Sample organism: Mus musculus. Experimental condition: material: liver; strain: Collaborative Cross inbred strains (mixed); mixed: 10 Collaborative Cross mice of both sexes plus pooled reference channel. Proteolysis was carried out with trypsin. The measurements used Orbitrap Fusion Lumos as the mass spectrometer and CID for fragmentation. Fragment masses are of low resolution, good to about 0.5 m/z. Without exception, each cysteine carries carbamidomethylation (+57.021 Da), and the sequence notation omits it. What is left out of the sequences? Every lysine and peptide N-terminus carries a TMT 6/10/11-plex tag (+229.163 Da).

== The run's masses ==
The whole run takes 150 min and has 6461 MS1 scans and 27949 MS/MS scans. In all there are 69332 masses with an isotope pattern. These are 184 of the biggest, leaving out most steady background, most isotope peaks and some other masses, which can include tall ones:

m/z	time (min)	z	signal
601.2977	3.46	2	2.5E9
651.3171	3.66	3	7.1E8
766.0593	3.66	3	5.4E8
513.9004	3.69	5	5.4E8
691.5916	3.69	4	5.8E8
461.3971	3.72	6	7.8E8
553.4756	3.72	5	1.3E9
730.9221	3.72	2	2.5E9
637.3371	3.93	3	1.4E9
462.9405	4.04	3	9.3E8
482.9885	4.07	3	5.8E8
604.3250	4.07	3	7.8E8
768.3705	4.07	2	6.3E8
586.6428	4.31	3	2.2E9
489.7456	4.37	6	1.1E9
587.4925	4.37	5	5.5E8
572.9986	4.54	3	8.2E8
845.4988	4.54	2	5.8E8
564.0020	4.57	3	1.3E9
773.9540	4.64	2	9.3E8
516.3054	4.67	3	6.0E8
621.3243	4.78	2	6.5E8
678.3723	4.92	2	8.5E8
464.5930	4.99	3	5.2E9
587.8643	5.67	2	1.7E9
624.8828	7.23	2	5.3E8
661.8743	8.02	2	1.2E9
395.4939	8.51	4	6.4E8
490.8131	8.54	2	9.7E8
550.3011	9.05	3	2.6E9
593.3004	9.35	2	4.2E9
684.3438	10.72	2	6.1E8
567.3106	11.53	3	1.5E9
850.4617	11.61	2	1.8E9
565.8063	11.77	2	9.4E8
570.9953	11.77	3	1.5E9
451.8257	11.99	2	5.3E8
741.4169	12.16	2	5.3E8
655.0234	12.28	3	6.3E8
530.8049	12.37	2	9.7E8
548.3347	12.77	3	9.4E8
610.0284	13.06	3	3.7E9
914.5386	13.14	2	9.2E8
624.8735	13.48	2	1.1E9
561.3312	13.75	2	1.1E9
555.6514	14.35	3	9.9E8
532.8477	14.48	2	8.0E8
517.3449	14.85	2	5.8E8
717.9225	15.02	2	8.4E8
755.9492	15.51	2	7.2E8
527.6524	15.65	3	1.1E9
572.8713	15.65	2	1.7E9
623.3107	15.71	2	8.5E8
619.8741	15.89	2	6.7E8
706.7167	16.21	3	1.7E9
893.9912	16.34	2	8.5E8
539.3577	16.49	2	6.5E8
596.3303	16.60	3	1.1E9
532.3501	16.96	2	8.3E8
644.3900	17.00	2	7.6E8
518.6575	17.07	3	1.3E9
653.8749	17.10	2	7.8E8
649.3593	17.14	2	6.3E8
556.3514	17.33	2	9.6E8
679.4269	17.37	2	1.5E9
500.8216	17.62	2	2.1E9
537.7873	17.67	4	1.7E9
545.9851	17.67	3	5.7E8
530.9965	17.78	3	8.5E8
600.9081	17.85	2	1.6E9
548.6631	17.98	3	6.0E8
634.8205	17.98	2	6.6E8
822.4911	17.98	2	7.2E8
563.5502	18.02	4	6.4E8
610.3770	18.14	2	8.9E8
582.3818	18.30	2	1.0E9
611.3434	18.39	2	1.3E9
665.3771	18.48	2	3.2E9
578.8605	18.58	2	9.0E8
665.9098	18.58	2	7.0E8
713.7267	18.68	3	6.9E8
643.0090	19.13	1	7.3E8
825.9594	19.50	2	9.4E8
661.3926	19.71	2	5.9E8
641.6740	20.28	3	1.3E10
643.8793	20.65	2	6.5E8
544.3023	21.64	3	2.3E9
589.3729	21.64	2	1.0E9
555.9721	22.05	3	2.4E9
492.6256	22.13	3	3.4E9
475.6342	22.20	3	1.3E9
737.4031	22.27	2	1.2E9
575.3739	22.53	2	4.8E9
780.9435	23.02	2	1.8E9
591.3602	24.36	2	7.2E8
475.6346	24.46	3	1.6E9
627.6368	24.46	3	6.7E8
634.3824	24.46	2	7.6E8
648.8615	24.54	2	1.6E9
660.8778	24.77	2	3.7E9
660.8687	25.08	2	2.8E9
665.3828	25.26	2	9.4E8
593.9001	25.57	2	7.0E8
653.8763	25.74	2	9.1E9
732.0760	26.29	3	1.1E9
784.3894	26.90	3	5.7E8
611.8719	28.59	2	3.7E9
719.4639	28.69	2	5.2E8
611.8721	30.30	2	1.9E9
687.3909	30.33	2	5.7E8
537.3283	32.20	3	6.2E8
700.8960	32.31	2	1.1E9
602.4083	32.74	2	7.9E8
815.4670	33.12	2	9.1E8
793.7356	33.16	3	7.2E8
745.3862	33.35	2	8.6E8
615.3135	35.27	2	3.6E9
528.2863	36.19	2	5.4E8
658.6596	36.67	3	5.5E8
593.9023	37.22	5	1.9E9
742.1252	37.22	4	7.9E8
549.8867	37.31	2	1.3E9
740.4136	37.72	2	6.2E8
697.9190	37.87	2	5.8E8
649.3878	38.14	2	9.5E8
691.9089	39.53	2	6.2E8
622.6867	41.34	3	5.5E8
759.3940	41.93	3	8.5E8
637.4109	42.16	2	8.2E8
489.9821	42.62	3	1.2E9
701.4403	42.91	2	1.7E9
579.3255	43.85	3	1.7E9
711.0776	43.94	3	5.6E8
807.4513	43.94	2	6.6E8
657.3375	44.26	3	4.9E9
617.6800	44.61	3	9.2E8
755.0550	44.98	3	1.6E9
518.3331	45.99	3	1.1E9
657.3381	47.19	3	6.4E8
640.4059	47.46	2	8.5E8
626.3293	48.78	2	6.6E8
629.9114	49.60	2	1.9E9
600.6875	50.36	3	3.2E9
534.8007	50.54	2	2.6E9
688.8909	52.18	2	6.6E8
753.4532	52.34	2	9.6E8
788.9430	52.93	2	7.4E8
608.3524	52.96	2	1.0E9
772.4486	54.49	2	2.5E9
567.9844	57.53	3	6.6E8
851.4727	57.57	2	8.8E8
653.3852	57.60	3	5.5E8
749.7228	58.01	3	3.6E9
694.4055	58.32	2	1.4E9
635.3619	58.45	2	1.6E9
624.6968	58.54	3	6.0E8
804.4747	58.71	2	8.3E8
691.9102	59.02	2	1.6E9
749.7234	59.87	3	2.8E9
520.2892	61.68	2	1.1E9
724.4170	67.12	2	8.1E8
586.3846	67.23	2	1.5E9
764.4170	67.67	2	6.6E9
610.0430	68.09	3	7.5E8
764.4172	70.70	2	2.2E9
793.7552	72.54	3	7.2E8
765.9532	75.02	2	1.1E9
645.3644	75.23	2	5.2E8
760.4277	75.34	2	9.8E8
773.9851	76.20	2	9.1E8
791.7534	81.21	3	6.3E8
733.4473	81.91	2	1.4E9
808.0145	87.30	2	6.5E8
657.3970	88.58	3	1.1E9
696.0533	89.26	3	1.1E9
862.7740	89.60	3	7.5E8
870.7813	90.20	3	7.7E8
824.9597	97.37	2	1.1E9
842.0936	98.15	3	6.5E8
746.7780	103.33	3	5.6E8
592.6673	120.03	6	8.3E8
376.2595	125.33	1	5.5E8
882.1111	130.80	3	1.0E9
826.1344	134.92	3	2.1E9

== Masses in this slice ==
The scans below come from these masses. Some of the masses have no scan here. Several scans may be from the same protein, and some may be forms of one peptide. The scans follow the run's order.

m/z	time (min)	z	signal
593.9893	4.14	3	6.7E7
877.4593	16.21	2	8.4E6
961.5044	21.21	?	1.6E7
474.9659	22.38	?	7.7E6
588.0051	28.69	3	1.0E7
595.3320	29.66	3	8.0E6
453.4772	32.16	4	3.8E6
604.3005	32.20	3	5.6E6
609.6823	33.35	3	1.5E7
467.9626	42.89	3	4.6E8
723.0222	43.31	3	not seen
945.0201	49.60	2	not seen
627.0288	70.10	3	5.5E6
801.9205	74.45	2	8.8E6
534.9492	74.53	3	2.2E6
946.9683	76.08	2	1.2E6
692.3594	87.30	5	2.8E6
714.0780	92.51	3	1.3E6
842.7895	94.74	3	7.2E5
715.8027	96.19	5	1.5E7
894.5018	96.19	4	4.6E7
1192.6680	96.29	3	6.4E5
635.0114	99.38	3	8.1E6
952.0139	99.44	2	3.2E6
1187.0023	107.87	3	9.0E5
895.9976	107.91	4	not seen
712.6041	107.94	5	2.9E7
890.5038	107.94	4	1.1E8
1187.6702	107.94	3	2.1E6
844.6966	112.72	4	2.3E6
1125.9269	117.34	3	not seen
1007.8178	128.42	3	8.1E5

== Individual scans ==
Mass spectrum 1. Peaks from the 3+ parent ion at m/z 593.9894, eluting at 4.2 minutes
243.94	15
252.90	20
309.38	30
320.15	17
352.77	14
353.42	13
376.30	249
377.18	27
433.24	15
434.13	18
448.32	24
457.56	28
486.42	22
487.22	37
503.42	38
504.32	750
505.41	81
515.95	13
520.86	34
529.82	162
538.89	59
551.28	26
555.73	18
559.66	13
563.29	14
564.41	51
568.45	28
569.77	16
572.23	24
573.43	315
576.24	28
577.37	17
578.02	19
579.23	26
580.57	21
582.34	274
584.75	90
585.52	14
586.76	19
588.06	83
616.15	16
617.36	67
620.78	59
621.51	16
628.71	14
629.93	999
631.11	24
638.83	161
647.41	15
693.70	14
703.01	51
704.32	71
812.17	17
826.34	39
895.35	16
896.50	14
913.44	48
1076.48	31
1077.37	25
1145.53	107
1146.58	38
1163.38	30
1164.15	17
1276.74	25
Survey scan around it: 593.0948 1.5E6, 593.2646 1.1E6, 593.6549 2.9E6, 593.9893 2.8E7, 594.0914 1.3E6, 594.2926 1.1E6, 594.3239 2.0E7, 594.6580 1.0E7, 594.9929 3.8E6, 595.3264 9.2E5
ID: TTSGSYSYSIQK
How sure: secure
From: Dimethylglycine dehydrogenase, mitochondrial (Dmgdh, Q9DBT9)
Labelled peaks:
y3(2+)	309.38
y1	376.30
y1 M+1	377.18
b7-H2O(2+)	448.32
y2-NH3	487.22
y2	504.32
y2 M+1	505.41
b8-H2O(2+)	529.82
b8(2+)	538.89
b9-H2O(2+)	573.43
b4	576.24
b9(2+)	582.34
parent-H2O(3+)	588.06
y3	617.36
b10-H2O(2+)	629.93
b10(2+)	638.83
b11(2+)	703.01
y4	704.32
b6	826.34
b7	913.44
b8	1076.48
b8 M+1	1077.37
b9-H2O	1145.53
b9-H2O M+1	1146.58
b9	1163.38
b10	1276.74

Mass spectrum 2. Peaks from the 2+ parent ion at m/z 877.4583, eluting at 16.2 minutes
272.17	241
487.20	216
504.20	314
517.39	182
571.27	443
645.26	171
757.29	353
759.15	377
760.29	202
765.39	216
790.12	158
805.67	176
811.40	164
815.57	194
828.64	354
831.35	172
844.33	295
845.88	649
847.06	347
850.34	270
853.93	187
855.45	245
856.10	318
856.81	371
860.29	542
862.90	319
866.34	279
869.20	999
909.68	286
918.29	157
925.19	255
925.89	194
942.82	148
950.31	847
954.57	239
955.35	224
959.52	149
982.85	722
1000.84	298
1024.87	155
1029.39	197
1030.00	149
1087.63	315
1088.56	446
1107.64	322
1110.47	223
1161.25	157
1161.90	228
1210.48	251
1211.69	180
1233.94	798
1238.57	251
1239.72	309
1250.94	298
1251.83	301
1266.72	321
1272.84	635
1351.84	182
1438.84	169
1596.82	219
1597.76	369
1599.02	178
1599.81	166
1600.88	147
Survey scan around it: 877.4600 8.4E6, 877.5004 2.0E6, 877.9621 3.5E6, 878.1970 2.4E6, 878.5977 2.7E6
ID: SSLQNLSQYPMTR
How sure: secure
From: Protein ITPRID2 (Itprid2, Q922B9)
Labelled peaks:
y4-NH3	487.20
y4	504.20
b3	517.39
b4	645.26
b6-NH3	855.45
b7	959.52
b8	1087.63

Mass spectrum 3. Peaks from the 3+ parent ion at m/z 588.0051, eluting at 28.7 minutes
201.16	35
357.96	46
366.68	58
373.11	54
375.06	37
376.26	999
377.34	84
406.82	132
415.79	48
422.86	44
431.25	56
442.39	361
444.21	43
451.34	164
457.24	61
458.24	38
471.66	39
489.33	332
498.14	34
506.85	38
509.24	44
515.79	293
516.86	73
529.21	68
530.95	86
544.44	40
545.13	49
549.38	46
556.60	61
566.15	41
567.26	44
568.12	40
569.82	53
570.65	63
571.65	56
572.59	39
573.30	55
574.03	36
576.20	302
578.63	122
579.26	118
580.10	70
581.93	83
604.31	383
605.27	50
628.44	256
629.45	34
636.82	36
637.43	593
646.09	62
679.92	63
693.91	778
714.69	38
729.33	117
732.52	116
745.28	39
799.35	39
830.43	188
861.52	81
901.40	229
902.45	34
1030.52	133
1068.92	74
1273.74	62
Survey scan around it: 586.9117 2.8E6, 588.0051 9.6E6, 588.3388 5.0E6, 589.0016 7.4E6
ID: EGIVTTAEQDIK
How sure: secure
From: Heat shock protein 75 kDa, mitochondrial (Trap1, Q9CQN1)
Labelled peaks:
y4(2+)	366.68
y1	376.26
y1 M+1	377.34
b6-H2O(2+)	406.82
b6(2+)	415.79
y5(2+)	431.25
b7-H2O(2+)	442.39
b7(2+)	451.34
y2	489.33
b8(2+)	515.79
b3	529.21
parent-H2O(3+)	581.93
y3	604.31
y3 M+1	605.27
b4	628.44
b4 M+1	629.45
b10(2+)	637.43
b11(2+)	693.91
b5	729.33
y4	732.52
b6	830.43
y5	861.52
b7	901.40
b7 M+1	902.45
b8	1030.52
b10	1273.74

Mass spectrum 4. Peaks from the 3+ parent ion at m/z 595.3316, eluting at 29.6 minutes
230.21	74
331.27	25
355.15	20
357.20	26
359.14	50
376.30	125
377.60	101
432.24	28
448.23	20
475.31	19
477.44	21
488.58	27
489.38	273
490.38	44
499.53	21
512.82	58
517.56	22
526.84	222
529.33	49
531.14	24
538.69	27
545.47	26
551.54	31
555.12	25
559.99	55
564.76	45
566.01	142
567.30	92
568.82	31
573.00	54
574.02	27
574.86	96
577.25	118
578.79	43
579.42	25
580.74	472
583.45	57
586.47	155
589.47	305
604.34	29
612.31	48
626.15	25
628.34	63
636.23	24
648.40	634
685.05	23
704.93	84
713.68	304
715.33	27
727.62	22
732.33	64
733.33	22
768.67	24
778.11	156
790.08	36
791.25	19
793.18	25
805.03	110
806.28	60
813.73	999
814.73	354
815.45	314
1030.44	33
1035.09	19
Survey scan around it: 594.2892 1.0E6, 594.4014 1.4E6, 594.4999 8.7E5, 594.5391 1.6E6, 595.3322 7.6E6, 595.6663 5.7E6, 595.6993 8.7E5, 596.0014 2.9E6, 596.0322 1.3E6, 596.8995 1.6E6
Relative to scan 3, the neutral mass is about 21.98 Da heavier. Shared peaks include that scan's b3, y1, y2, y3 and y4. Moved by the same mass, divided by the ion's charge: scan 3's b8(2+) to 526.84, b10(2+) to 648.40.
ID: EGIVTTAEQDIK + a sodium ion in place of a proton (+21.982 Da) (site open)
How sure: probable
From: Heat shock protein 75 kDa, mitochondrial (Trap1, Q9CQN1)
Labelled peaks:
a1	331.27
y1	376.30
y2	489.38
y2 M+1	490.38
b8(2+)	526.84
b3	529.33
y8(2+)	578.79
y3-H2O	586.47
parent-H2O(3+)	589.47
y3	604.34
b10(2+)	648.40
y10(2+)	685.05
y11(2+)	713.68
y4	732.33
y4 M+1	733.33

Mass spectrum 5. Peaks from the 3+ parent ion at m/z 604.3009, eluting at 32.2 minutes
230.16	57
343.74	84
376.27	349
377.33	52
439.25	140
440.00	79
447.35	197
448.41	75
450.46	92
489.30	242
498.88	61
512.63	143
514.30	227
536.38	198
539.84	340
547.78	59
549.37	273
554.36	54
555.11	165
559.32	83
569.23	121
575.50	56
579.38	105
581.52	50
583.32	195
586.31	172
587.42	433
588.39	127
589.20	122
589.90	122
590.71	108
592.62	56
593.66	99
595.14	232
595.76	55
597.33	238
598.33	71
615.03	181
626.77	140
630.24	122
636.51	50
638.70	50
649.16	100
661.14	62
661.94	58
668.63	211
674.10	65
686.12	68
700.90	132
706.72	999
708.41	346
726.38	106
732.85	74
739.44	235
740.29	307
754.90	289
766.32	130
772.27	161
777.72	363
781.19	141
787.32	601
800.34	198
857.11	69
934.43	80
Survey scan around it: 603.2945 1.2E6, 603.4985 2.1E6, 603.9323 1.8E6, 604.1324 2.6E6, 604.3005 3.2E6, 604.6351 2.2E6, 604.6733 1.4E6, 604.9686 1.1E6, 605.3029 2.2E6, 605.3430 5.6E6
ID: FHPEHFLDAQGHF
How sure: secure
From: Cytochrome P450 2D9 (Cyp2d9, P11714) (or a close relative)
Labelled peaks:
b5(2+)	439.25
b6(2+)	512.63
b2	514.30
y9(2+)	536.38
y5	559.32
b7(2+)	569.23
a3	583.32
b8(2+)	626.77
y11(2+)	649.16
y6	674.10
b10(2+)	726.38
b4	740.29
b11(2+)	754.90
y7	787.32
y8	934.43

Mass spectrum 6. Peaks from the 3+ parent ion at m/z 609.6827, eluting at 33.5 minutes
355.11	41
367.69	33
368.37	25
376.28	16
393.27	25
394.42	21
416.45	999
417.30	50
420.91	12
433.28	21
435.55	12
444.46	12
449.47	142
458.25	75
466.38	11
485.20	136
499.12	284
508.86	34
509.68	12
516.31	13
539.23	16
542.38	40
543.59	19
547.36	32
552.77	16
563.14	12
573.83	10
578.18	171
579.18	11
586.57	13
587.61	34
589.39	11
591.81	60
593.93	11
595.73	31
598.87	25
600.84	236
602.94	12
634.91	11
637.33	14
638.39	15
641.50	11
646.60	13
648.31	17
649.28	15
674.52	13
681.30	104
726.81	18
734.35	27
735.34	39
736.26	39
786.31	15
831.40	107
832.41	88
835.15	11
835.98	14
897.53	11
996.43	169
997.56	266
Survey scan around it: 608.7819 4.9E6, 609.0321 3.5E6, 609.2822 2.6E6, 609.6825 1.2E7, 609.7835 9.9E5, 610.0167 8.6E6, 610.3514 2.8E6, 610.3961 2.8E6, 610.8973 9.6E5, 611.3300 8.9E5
ID: SWVTHGVPPGFGK
How sure: secure
From: Dimethylglycine dehydrogenase, mitochondrial (Dmgdh, Q9DBT9)
Labelled peaks:
y5(2+)	367.69
y6(2+)	416.45
y2	433.28
b6(2+)	449.47
b2-H2O	485.20
b7(2+)	499.12
b8(2+)	547.36
b9(2+)	595.73
y5	734.35
y6	831.40
b7	996.43

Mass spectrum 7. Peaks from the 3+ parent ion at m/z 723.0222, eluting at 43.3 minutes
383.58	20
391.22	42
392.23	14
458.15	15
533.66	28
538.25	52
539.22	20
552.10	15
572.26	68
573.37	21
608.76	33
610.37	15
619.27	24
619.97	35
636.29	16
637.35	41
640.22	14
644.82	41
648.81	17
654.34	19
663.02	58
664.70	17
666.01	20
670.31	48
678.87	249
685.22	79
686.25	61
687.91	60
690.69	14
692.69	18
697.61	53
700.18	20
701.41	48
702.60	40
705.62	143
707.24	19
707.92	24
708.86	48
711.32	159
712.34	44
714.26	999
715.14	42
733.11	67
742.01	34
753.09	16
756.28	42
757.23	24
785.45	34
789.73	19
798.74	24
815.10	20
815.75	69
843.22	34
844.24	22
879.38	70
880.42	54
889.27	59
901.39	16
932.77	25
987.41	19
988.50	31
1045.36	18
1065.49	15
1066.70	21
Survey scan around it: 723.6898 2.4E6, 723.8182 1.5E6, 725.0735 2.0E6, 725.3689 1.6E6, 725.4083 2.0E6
ID: VQDPPLGEDGSSAFFSER
How sure: probable
From: Supervillin (Svil, Q8K4L3)
Labelled peaks:
y3	391.22
y3 M+1	392.23
y4	538.25
y4 M+1	539.22
b3	572.26
b3 M+1	573.37
y12(2+)	644.82
y5	685.22
y13(2+)	701.41
y6	756.28
y6 M+1	757.23
y7	843.22
y7 M+1	844.24
b6	879.38

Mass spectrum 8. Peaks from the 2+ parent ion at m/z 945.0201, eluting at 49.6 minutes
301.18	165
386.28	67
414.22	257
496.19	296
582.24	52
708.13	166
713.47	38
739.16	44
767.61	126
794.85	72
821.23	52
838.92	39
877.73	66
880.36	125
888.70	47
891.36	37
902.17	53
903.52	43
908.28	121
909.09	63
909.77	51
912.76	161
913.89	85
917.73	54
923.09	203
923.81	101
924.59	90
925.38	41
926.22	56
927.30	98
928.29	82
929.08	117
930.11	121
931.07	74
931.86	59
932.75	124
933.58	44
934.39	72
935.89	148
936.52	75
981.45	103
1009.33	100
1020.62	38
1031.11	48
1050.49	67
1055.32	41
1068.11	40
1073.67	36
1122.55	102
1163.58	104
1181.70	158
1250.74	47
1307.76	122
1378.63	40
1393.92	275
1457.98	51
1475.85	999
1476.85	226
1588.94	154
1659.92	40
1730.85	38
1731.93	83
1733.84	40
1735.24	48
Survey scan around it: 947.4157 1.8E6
ID: ALPAGQLTSLPDYASR
How sure: secure
From: Heat shock protein 75 kDa, mitochondrial (Trap1, Q9CQN1)
Labelled peaks:
b1	301.18
a2	386.28
b2	414.22
y4	496.19
b4	582.24
y6	708.13
b6	767.61
y15(2+)	794.85
y7	821.23
b7	880.36
y8-NH3	891.36
y8	908.28
y8 M+1	909.09
parent-H2O(2+)	935.89
b8	981.45
y9	1009.33
b9-H2O	1050.49
y10	1122.55
b10-H2O	1163.58
b10	1181.70
y12	1307.76
y13	1378.63
b12	1393.92
y14	1475.85
y14 M+1	1476.85
y15	1588.94

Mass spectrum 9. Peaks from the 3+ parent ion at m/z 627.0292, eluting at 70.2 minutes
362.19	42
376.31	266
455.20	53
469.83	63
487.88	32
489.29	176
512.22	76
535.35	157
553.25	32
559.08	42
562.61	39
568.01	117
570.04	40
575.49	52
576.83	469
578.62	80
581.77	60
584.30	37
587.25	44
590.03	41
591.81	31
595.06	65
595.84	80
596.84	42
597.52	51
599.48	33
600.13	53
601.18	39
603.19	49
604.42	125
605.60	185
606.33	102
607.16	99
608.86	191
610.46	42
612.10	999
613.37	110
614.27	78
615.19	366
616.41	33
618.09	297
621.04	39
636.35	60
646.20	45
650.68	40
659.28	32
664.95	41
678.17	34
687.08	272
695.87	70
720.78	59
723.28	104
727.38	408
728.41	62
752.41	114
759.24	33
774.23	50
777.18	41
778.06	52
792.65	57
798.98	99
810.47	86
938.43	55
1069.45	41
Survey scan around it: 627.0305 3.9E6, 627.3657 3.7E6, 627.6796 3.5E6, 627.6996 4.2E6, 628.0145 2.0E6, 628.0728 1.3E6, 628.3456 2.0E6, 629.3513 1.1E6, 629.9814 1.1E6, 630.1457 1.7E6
ID: GTILLPNMSSM(ox)LK
How sure: favoured
Also possible: GTILIPNMSSM(ox)LK (outside chance)
The I/L forms fit the peaks equally well.
From: Cytochrome P450 2D9 (Cyp2d9, P11714)
Labelled peaks under the best match:
y1	376.31
y2	489.29
b8(2+)	535.35
y8(2+)	576.83
b9(2+)	578.62
b10-H2O(2+)	613.37
y3	636.35
b11-H2O(2+)	687.08
y4	723.28
b5	727.38
b5 M+1	728.41
b12(2+)	752.41
y5	810.47
b7	938.43
b8	1069.45

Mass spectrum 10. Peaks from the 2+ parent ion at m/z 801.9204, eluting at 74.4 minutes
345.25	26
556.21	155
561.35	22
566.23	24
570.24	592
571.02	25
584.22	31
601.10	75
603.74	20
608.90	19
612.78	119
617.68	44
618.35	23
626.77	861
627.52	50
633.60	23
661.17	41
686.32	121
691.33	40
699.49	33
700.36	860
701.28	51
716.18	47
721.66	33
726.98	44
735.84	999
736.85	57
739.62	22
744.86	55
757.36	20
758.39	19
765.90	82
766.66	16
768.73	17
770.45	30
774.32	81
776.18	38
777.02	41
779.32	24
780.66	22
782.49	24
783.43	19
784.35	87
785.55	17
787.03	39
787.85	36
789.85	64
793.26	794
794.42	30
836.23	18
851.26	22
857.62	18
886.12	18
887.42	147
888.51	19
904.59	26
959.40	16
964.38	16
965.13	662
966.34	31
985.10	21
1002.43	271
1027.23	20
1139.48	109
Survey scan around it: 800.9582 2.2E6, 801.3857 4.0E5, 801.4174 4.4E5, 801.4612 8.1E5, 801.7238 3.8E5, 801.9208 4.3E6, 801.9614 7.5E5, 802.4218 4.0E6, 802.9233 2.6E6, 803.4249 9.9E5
ID: DSTQLLDHLFAN
How sure: secure
From: Dimethylglycine dehydrogenase, mitochondrial (Dmgdh, Q9DBT9)
Labelled peaks:
b1	345.25
b8(2+)	570.24
y5-NH3	584.22
y5	601.10
b9(2+)	626.77
b4	661.17
b10(2+)	700.36
y6	716.18
b11(2+)	735.84
b5	774.32
parent-H2O(2+)	793.26
b6	887.42
b6 M+1	888.51
b7	1002.43
b8	1139.48

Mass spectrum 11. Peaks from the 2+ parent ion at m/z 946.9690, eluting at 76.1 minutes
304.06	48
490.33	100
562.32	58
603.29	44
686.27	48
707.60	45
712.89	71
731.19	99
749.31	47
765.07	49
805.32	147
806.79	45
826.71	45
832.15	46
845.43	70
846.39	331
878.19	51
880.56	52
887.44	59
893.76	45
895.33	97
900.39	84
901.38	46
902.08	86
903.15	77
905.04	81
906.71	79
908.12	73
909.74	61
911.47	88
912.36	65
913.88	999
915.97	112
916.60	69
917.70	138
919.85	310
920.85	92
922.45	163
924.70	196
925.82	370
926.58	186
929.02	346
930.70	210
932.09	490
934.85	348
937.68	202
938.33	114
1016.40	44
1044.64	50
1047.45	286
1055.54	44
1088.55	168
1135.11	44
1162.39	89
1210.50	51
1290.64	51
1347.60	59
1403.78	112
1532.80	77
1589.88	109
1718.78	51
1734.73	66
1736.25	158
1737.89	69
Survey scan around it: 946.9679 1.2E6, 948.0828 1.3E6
ID: MELQDLEMQLEER
How sure: secure
From: Protein ITPRID2 (Itprid2, Q922B9)
Labelled peaks:
y2	304.06
b2	490.33
b3	603.29
b4	731.19
y6	805.32
b5	846.39
y7-H2O	916.60
y7	934.85
parent-H2O(2+)	937.68
y8	1047.45
b7	1088.55
y9	1162.39
y10	1290.64
b9	1347.60
y11	1403.78
y12	1532.80
b11	1589.88
b12	1718.78

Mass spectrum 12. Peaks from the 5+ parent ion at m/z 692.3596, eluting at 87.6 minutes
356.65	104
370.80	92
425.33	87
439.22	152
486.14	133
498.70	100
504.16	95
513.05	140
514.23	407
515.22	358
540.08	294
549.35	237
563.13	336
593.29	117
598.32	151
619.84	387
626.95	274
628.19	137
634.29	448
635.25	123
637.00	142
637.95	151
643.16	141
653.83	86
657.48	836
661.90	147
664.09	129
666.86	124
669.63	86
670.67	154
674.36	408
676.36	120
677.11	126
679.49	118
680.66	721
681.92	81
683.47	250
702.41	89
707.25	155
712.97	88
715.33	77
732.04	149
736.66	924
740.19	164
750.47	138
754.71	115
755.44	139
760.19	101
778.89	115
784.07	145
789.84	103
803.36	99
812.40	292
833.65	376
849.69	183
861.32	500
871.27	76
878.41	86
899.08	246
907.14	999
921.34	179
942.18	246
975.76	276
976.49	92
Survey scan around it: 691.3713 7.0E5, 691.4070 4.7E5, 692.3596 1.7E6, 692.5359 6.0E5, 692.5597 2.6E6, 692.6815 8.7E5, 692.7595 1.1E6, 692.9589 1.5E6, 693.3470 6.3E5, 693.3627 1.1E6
Against scan 5, the neutral mass is about 1646.88 Da heavier. The peaks in common include scan 5's b2, b4, b5(2+) and b8(2+).
ID: FHPEHFLDAQGHFVKPEAFMPFSAGR
How sure: secure
From: Cytochrome P450 2D9 (Cyp2d9, P11714) (or a close relative)
Labelled peaks:
b4(2+)	370.80
b5(2+)	439.22
b2	514.23
b3-H2O	593.29
b8(2+)	626.95
y6	634.29
y6 M+1	635.25
b4	740.19
y13(2+)	833.65
y21(3+)	861.32
y14(2+)	907.14
y15(2+)	975.76

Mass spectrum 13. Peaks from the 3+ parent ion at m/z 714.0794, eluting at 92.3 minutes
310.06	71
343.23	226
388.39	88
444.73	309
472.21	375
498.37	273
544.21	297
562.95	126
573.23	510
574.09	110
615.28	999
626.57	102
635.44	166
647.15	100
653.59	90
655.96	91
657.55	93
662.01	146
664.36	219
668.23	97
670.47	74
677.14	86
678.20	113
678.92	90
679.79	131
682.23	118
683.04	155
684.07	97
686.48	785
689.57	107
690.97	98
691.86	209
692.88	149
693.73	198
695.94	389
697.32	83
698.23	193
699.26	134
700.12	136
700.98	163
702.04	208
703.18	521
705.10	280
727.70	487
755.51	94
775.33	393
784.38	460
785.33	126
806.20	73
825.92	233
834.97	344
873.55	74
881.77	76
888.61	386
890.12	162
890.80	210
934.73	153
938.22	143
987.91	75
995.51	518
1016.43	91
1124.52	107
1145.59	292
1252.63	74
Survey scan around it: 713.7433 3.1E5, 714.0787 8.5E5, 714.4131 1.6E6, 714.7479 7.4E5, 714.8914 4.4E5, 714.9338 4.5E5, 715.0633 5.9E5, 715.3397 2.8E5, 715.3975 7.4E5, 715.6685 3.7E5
ID: YPATIIQEPLVLTEPAR
How sure: secure
From: Dimethylglycine dehydrogenase, mitochondrial (Dmgdh, Q9DBT9)
Labelled peaks:
y3	343.23
b6(2+)	444.73
y4	472.21
y9(2+)	498.37
y10(2+)	562.95
y5	573.23
y5 M+1	574.09
y6	686.48
b11(2+)	727.70
b5	775.33
b12(2+)	784.38
y15(2+) or b13-H2O(2+)	825.92
b13(2+)	834.97
b6	888.61
y9	995.51
b7	1016.43
y10	1124.52
b8	1145.59
y11	1252.63

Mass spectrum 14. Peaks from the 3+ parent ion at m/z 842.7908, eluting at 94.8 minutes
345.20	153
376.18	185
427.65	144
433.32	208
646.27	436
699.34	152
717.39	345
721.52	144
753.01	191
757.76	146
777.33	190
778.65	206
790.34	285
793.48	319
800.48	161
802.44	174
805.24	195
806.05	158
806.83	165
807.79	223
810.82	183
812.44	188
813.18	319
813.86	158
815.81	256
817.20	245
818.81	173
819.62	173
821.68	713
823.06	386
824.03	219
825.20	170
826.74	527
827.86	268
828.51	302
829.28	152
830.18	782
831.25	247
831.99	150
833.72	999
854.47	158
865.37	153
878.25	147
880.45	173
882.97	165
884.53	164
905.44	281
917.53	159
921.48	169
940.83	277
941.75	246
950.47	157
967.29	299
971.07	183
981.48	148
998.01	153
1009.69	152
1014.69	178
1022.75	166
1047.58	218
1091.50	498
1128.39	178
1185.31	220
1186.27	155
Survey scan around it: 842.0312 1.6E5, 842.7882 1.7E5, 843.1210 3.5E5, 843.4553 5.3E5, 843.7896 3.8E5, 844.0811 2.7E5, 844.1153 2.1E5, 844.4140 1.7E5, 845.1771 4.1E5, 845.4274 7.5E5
ID: N(deam)YWVATGFGYGIIHAGGVGK
How sure: secure
From: Dimethylglycine dehydrogenase, mitochondrial (Dmgdh, Q9DBT9)
Labelled peaks:
b1	345.20
y1	376.18
y2	433.32
y5	646.27
y6-H2O	699.34
y6	717.39
y13(2+)	753.01
b4	793.48
y15-H2O(2+)	823.06
y15(2+)	831.99
y7	854.47
b14(2+)	905.44
y8-NH3	950.47
b17(2+)	998.01
b18(2+)	1047.58
y19(2+)	1091.50

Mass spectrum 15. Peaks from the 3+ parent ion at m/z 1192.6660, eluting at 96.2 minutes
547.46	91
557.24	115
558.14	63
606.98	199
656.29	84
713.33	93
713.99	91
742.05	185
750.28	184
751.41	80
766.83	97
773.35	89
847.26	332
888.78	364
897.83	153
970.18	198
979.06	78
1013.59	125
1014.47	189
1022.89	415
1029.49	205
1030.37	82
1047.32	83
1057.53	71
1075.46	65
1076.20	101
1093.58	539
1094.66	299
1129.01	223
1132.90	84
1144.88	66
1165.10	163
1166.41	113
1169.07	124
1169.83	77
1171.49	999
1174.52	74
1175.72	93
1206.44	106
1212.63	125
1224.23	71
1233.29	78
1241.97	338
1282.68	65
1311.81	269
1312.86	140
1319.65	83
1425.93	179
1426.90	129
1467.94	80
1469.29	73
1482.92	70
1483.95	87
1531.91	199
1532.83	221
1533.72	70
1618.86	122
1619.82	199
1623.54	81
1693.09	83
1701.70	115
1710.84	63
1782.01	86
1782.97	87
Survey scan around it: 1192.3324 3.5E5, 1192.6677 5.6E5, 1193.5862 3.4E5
ID: KADIINVVNGPITYSPDILPM(ox)VGPHQGVR picked at isotope +1
How sure: probable
Also possible: KADIINVVN(deam)GPITYSPDILPM(ox)VGPHQGVR (outside chance)
The 1 Da shift has two readings: isotope or deamidation.
From: Dimethylglycine dehydrogenase, mitochondrial (Dmgdh, Q9DBT9)
Labelled peaks under the best match:
y10(2+)	547.46
b6(2+)	557.24
b7(2+)	606.98
b8(2+)	656.29
b9(2+)	713.33
b10(2+)	742.05
y7	750.28
y7 M+1	751.41
y14(2+)	766.83
b3	773.35
b12(2+)	847.26
b13-H2O(2+)	888.78
b13(2+)	897.83
b14-H2O(2+)	970.18
b14(2+)	979.06
b15-H2O(2+)	1013.59
b15(2+)	1022.89
y19(2+)	1047.32
y10	1093.58
y10 M+1	1094.66
b17(2+)	1129.01
y21(2+)	1132.90
y11	1206.44
b7	1212.63
b19(2+)	1241.97
b8	1311.81
b8 M+1	1312.86
y12	1319.65
b9	1425.93
b9 M+1	1426.90
b10	1482.92
y14	1531.91
y14 M+1	1532.83
y15	1618.86
b12	1693.09
y16	1782.01
y16 M+1	1782.97

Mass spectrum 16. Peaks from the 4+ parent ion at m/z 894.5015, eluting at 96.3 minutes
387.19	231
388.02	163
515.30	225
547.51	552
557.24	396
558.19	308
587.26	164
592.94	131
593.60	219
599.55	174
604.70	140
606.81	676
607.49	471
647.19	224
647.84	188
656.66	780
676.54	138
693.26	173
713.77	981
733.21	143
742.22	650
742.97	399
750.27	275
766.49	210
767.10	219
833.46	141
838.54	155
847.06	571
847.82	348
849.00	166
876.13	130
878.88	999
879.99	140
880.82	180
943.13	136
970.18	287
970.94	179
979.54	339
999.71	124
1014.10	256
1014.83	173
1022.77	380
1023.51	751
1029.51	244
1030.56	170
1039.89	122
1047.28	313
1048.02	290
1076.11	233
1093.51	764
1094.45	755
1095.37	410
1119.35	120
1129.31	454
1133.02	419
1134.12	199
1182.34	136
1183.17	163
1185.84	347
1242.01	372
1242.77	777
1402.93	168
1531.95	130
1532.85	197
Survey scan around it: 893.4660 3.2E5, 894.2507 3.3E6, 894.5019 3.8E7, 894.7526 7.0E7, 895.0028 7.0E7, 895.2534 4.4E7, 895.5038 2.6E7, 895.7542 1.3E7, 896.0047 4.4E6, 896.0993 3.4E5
ID: KADIINVVNGPITYSPDILPM(ox)VGPHQGVR
How sure: secure
From: Dimethylglycine dehydrogenase, mitochondrial (Dmgdh, Q9DBT9)
Labelled peaks:
b3(2+)	387.19
y10(2+)	547.51
b6(2+)	557.24
b1	587.26
b7(2+)	606.81
b8(2+)	656.66
y6	693.26
b9(2+)	713.77
b10(2+)	742.22
y7	750.27
y14(2+)	766.49
b12(2+)	847.06
b14-H2O(2+)	970.18
b14(2+)	979.54
b5	999.71
b15(2+)	1022.77
b25(3+)	1039.89
y19(2+)	1047.28
y10	1093.51
y21(2+)	1133.02
y22(2+)	1182.34
b19(2+)	1242.01
y14	1531.95

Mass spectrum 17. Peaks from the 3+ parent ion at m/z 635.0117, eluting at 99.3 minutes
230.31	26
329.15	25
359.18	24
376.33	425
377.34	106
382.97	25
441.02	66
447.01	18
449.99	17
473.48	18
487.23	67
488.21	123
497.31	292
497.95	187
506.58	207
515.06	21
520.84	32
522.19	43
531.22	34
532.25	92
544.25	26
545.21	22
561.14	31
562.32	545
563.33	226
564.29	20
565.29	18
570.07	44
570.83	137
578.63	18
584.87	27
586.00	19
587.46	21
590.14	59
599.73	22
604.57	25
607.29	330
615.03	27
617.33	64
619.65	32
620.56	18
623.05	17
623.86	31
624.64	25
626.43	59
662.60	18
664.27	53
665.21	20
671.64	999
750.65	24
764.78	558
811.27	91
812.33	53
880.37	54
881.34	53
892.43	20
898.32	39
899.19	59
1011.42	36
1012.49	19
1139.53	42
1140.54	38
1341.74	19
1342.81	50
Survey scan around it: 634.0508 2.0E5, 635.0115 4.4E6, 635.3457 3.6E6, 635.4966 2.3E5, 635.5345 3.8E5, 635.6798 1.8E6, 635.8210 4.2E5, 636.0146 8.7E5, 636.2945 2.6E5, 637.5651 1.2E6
ID: YGDVFSLQMAWK
How sure: secure
From: Cytochrome P450 2D9 (Cyp2d9, P11714)
Labelled peaks:
y1-NH3	359.18
y1	376.33
y1 M+1	377.34
b7-H2O(2+)	497.31
b7(2+)	506.58
y2-H2O	544.25
y2	562.32
y2 M+1	563.33
b4	664.27
b4 M+1	665.21
b10(2+)	671.64
b11(2+)	764.78
b5	811.27
b5 M+1	812.33
b6-H2O	880.37
y5	892.43
b6	898.32
b7	1011.42
b7 M+1	1012.49
b8	1139.53
b8 M+1	1140.54
b10	1341.74

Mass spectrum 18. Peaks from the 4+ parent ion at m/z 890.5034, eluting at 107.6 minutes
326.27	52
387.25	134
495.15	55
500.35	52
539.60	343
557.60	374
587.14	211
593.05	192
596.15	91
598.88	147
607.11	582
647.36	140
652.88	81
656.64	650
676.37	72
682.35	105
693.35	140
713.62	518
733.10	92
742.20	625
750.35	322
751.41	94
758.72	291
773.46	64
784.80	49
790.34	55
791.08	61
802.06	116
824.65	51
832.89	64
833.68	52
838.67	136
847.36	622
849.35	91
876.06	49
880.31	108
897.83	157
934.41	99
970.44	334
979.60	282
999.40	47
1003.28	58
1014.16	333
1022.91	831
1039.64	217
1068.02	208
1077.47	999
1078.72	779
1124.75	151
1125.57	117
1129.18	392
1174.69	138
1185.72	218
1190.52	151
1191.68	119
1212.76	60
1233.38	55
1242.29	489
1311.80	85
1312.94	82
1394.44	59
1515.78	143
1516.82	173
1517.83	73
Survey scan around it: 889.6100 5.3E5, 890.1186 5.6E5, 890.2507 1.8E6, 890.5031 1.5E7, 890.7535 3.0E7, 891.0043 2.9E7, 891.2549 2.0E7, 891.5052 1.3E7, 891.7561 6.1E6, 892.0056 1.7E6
Compared with scan 16, the neutral mass is about 15.99 Da lighter. Shared peaks include that scan's b7(2+), b8(2+), b9(2+), b10(2+), b12(2+), b15(2+), y6 and y7. Shifted by that mass, divided by the ion's charge: that scan's y10 to 1077.47, y10(2+) to 539.60, y14 to 1515.78, y14(2+) to 758.72, y21(2+) to 1124.75.
ID: KADIINVVNGPITYSPDILPMVGPHQGVR
How sure: secure
From: Dimethylglycine dehydrogenase, mitochondrial (Dmgdh, Q9DBT9)
Labelled peaks:
b3(2+)	387.25
y10(2+)	539.60
b6(2+)	557.60
y5	596.15
b7(2+)	607.11
b8(2+)	656.64
y6-NH3	676.37
y6	693.35
b9(2+)	713.62
b10(2+)	742.20
y7	750.35
y7 M+1	751.41
y14(2+)	758.72
b3	773.46
b11(2+)	790.34
y15(2+)	802.06
b12(2+)	847.36
y8	849.35
b13(2+)	897.83
y17(2+)	934.41
b5	999.40
b15(2+)	1022.91
y20(2+)	1068.02
y10	1077.47
y21(2+)	1124.75
y11	1190.52
y11 M+1	1191.68
b7	1212.76
b8	1311.80
b8 M+1	1312.94
y14	1515.78

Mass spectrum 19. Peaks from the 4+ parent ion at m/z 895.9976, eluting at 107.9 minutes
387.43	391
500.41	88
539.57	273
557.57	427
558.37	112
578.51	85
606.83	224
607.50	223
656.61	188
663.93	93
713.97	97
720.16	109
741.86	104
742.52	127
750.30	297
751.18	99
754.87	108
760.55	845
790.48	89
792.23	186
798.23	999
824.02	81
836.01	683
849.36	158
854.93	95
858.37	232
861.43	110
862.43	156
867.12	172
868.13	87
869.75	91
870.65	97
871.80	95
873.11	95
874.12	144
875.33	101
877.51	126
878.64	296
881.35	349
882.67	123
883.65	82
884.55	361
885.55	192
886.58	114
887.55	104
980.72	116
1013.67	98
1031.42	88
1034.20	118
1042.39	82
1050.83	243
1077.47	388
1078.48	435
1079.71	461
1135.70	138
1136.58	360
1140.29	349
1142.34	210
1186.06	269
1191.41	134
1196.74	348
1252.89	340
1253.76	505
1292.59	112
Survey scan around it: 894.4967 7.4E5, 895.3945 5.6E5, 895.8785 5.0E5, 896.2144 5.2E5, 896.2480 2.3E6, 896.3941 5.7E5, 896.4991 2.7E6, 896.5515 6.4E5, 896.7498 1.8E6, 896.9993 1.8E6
ID: unidentified

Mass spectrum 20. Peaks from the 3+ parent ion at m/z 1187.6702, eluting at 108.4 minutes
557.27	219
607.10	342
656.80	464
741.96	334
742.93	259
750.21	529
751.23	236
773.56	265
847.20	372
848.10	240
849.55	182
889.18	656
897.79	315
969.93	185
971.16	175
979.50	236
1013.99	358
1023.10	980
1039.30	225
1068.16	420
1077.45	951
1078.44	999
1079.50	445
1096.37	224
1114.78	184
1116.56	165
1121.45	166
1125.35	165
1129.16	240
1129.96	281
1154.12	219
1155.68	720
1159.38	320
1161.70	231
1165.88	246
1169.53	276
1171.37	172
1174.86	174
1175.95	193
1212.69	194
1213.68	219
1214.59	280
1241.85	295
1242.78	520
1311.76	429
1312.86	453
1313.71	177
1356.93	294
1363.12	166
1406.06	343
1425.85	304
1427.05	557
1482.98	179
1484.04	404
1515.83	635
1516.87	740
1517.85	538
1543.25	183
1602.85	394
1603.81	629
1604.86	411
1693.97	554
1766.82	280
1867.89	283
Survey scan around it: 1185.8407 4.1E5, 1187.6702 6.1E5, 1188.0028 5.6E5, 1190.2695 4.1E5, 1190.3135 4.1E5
ID: KADIINVVNGPITYSPDILPMVGPHQGVR picked at isotope +2
How sure: uncertain
Also possible: KADIINVVN(deam)GPITYSPDILPMVGPHQGVR picked at isotope +1 (outside chance)
The 1 Da shift has two readings: isotope or deamidation.
From: Dimethylglycine dehydrogenase, mitochondrial (Dmgdh, Q9DBT9)
Labelled peaks under the best match:
b6(2+)	557.27
b7(2+)	607.10
b8(2+)	656.80
b10(2+)	741.96
y7	750.21
y7 M+1	751.23
b3	773.56
b12(2+)	847.20
y8	849.55
b13(2+)	897.79
b14-H2O(2+)	969.93
b14(2+)	979.50
y19(2+)	1039.30
y10	1077.45
b7	1212.69
y23-H2O(2+)	1214.59
b19(2+)	1241.85
b8	1311.76
b9	1425.85
b10	1482.98
y14	1515.83
y14 M+1	1516.87
y15	1602.85

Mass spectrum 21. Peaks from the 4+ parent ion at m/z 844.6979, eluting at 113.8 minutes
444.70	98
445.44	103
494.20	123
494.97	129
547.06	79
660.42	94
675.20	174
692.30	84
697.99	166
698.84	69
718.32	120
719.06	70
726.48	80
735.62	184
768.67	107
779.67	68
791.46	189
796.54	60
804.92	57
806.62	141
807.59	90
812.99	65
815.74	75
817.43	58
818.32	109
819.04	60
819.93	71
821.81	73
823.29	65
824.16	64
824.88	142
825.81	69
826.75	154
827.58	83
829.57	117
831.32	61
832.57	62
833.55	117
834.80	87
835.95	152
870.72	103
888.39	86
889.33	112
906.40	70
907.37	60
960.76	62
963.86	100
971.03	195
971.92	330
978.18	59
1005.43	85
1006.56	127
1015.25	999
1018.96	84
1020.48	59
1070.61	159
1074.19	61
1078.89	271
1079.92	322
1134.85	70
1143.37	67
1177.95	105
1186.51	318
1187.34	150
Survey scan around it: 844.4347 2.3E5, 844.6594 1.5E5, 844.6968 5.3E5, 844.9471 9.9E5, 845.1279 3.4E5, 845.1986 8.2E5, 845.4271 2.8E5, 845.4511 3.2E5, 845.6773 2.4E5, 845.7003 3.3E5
ID: VYAELTVSQQSPGEFLLITGSGSELHDLR
How sure: probable
From: Dimethylglycine dehydrogenase, mitochondrial (Dmgdh, Q9DBT9)
Labelled peaks:
b4	692.30
y15(2+)	829.57
b6	906.40
y18(2+)	971.03
y10	1070.61
y20(2+)	1078.89
y22(2+)	1186.51

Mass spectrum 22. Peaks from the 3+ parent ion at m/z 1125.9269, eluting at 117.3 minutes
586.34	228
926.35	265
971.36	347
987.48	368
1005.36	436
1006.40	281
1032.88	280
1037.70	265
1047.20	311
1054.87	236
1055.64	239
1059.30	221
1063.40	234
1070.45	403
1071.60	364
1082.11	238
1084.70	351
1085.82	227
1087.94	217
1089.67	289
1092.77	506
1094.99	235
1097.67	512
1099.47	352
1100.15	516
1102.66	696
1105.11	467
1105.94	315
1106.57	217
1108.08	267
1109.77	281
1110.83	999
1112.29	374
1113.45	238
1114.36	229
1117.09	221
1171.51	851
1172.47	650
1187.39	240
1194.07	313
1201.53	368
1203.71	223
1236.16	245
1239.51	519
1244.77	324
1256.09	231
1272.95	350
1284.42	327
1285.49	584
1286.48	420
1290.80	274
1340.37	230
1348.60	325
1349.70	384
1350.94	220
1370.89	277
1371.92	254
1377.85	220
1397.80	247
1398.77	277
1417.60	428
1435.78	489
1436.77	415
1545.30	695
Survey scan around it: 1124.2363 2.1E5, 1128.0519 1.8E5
ID: VYAELTVSQQSPGEFLLITGSGSELHDLR
How sure: probable
From: Dimethylglycine dehydrogenase, mitochondrial (Dmgdh, Q9DBT9)
Labelled peaks:
y11(2+)	586.34
y8	926.35
y18(2+)	971.36
b17-H2O(2+)	1037.70
y10	1070.45
y11	1171.51
y11 M+1	1172.47
y12	1284.42
b10	1348.60
y13	1397.80
b11	1435.78
b11 M+1	1436.77

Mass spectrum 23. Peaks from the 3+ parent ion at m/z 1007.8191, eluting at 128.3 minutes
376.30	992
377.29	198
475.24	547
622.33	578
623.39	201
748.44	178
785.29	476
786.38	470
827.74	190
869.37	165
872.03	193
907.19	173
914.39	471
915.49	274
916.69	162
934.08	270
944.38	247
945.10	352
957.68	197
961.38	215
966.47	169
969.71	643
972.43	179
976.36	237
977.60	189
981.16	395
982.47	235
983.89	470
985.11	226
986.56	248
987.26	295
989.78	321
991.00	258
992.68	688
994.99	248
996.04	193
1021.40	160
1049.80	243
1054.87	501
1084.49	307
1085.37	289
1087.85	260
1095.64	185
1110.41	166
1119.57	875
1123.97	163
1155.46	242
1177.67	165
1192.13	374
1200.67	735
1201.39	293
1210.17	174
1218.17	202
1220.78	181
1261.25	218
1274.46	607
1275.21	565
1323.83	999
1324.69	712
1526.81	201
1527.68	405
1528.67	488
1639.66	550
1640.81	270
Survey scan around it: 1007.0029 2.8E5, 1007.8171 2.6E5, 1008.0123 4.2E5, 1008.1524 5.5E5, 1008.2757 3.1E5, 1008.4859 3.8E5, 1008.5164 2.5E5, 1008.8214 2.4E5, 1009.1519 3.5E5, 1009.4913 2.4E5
ID: AW(diox)GSEMNCDTNPLEAGLEYFVK
How sure: outside chance
Also possible: AWGSEM(diox)NCDTNPLEAGLEYFVK (outside chance)
Positional isomers that this scan does not fully resolve.
From: Dimethylglycine dehydrogenase, mitochondrial (Dmgdh, Q9DBT9), if the peptide is right
Labelled peaks under the best match:
y1	376.30
y1 M+1	377.29
y2	475.24
y3	622.33
y3 M+1	623.39
y4	785.29
b13(2+)	869.37
y5	914.39
y5 M+1	915.49
b14(2+)	934.08
b15(2+)	969.71
y15(2+)	992.68
y16(2+)	1049.80
b17(2+)	1054.87
y7	1084.49
y8	1155.46
b19(2+)	1200.67
b20(2+)	1274.46
b21(2+)	1323.83

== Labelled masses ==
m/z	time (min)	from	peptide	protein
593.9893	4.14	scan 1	TTSGSYSYSIQK	Dmgdh
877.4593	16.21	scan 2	SSLQNLSQYPMTR	Itprid2
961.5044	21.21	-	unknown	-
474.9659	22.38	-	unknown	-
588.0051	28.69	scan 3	EGIVTTAEQDIK	Trap1
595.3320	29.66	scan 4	EGIVTTAEQDIK and a sodium ion in place of a proton (+21.982 Da), position not fixed by the fragments	Trap1
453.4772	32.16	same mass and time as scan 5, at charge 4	FHPEHFLDAQGHF	Cyp2d9 (or a close relative)
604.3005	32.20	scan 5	FHPEHFLDAQGHF	Cyp2d9 (or a close relative)
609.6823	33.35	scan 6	SWVTHGVPPGFGK	Dmgdh
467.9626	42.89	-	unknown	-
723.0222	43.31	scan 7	VQDPPLGEDGSSAFFSER	Svil
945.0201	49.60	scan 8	ALPAGQLTSLPDYASR	Trap1
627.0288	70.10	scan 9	GTILLPNMSSM(ox)LK (I or L uncertain)	Cyp2d9
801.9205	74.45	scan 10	DSTQLLDHLFAN	Dmgdh
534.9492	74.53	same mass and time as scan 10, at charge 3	DSTQLLDHLFAN	Dmgdh
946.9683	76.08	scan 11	MELQDLEMQLEER	Itprid2
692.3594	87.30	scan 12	FHPEHFLDAQGHFVKPEAFMPFSAGR	Cyp2d9 (or a close relative)
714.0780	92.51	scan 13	YPATIIQEPLVLTEPAR	Dmgdh
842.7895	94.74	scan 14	N(deam)YWVATGFGYGIIHAGGVGK	Dmgdh
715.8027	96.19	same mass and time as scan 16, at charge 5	KADIINVVNGPITYSPDILPM(ox)VGPHQGVR	Dmgdh
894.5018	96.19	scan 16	KADIINVVNGPITYSPDILPM(ox)VGPHQGVR	Dmgdh
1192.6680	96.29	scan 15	KADIINVVNGPITYSPDILPM(ox)VGPHQGVR picked at isotope +1	Dmgdh
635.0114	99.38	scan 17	YGDVFSLQMAWK	Cyp2d9
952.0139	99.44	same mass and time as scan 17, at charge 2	YGDVFSLQMAWK	Cyp2d9
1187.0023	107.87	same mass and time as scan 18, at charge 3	KADIINVVNGPITYSPDILPMVGPHQGVR	Dmgdh
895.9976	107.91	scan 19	unknown	-
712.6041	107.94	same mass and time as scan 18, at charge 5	KADIINVVNGPITYSPDILPMVGPHQGVR	Dmgdh
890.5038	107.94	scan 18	KADIINVVNGPITYSPDILPMVGPHQGVR	Dmgdh
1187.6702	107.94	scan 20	KADIINVVNGPITYSPDILPMVGPHQGVR picked at isotope +2 (uncertain)	Dmgdh
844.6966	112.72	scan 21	VYAELTVSQQSPGEFLLITGSGSELHDLR	Dmgdh
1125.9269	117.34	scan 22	VYAELTVSQQSPGEFLLITGSGSELHDLR	Dmgdh
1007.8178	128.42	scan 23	AW(diox)GSEMNCDTNPLEAGLEYFVK (only a guess)	Dmgdh, if the peptide is right

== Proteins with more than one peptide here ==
- Scans 1, 6, 10, 13, 14, 15, 16, 18, 20, 21 and 22: 7 peptides of Dimethylglycine dehydrogenase, mitochondrial (Dmgdh, Q9DBT9). These scans cover residues 316-328, 354-402, 539-550, 570-598, 793-804 and 831-847 of its 869 residues. Scan 23 may belong here too.
- Scans 2 and 11: 2 peptides of Protein ITPRID2 (Itprid2, Q922B9). These scans cover residues 918-930 and 1009-1021 of its 1252 residues.
- Scans 3, 4 and 8: 2 peptides of Heat shock protein 75 kDa, mitochondrial (Trap1, Q9CQN1). These scans cover residues 452-463 and 476-491 of its 706 residues.
- Scans 5, 9, 12 and 17: 4 peptides of Cytochrome P450 2D9 (Cyp2d9, P11714). These scans cover residues 68-79, 395-407 and 418-443 of its 504 residues. 2 of the peptides could also come from a close relative.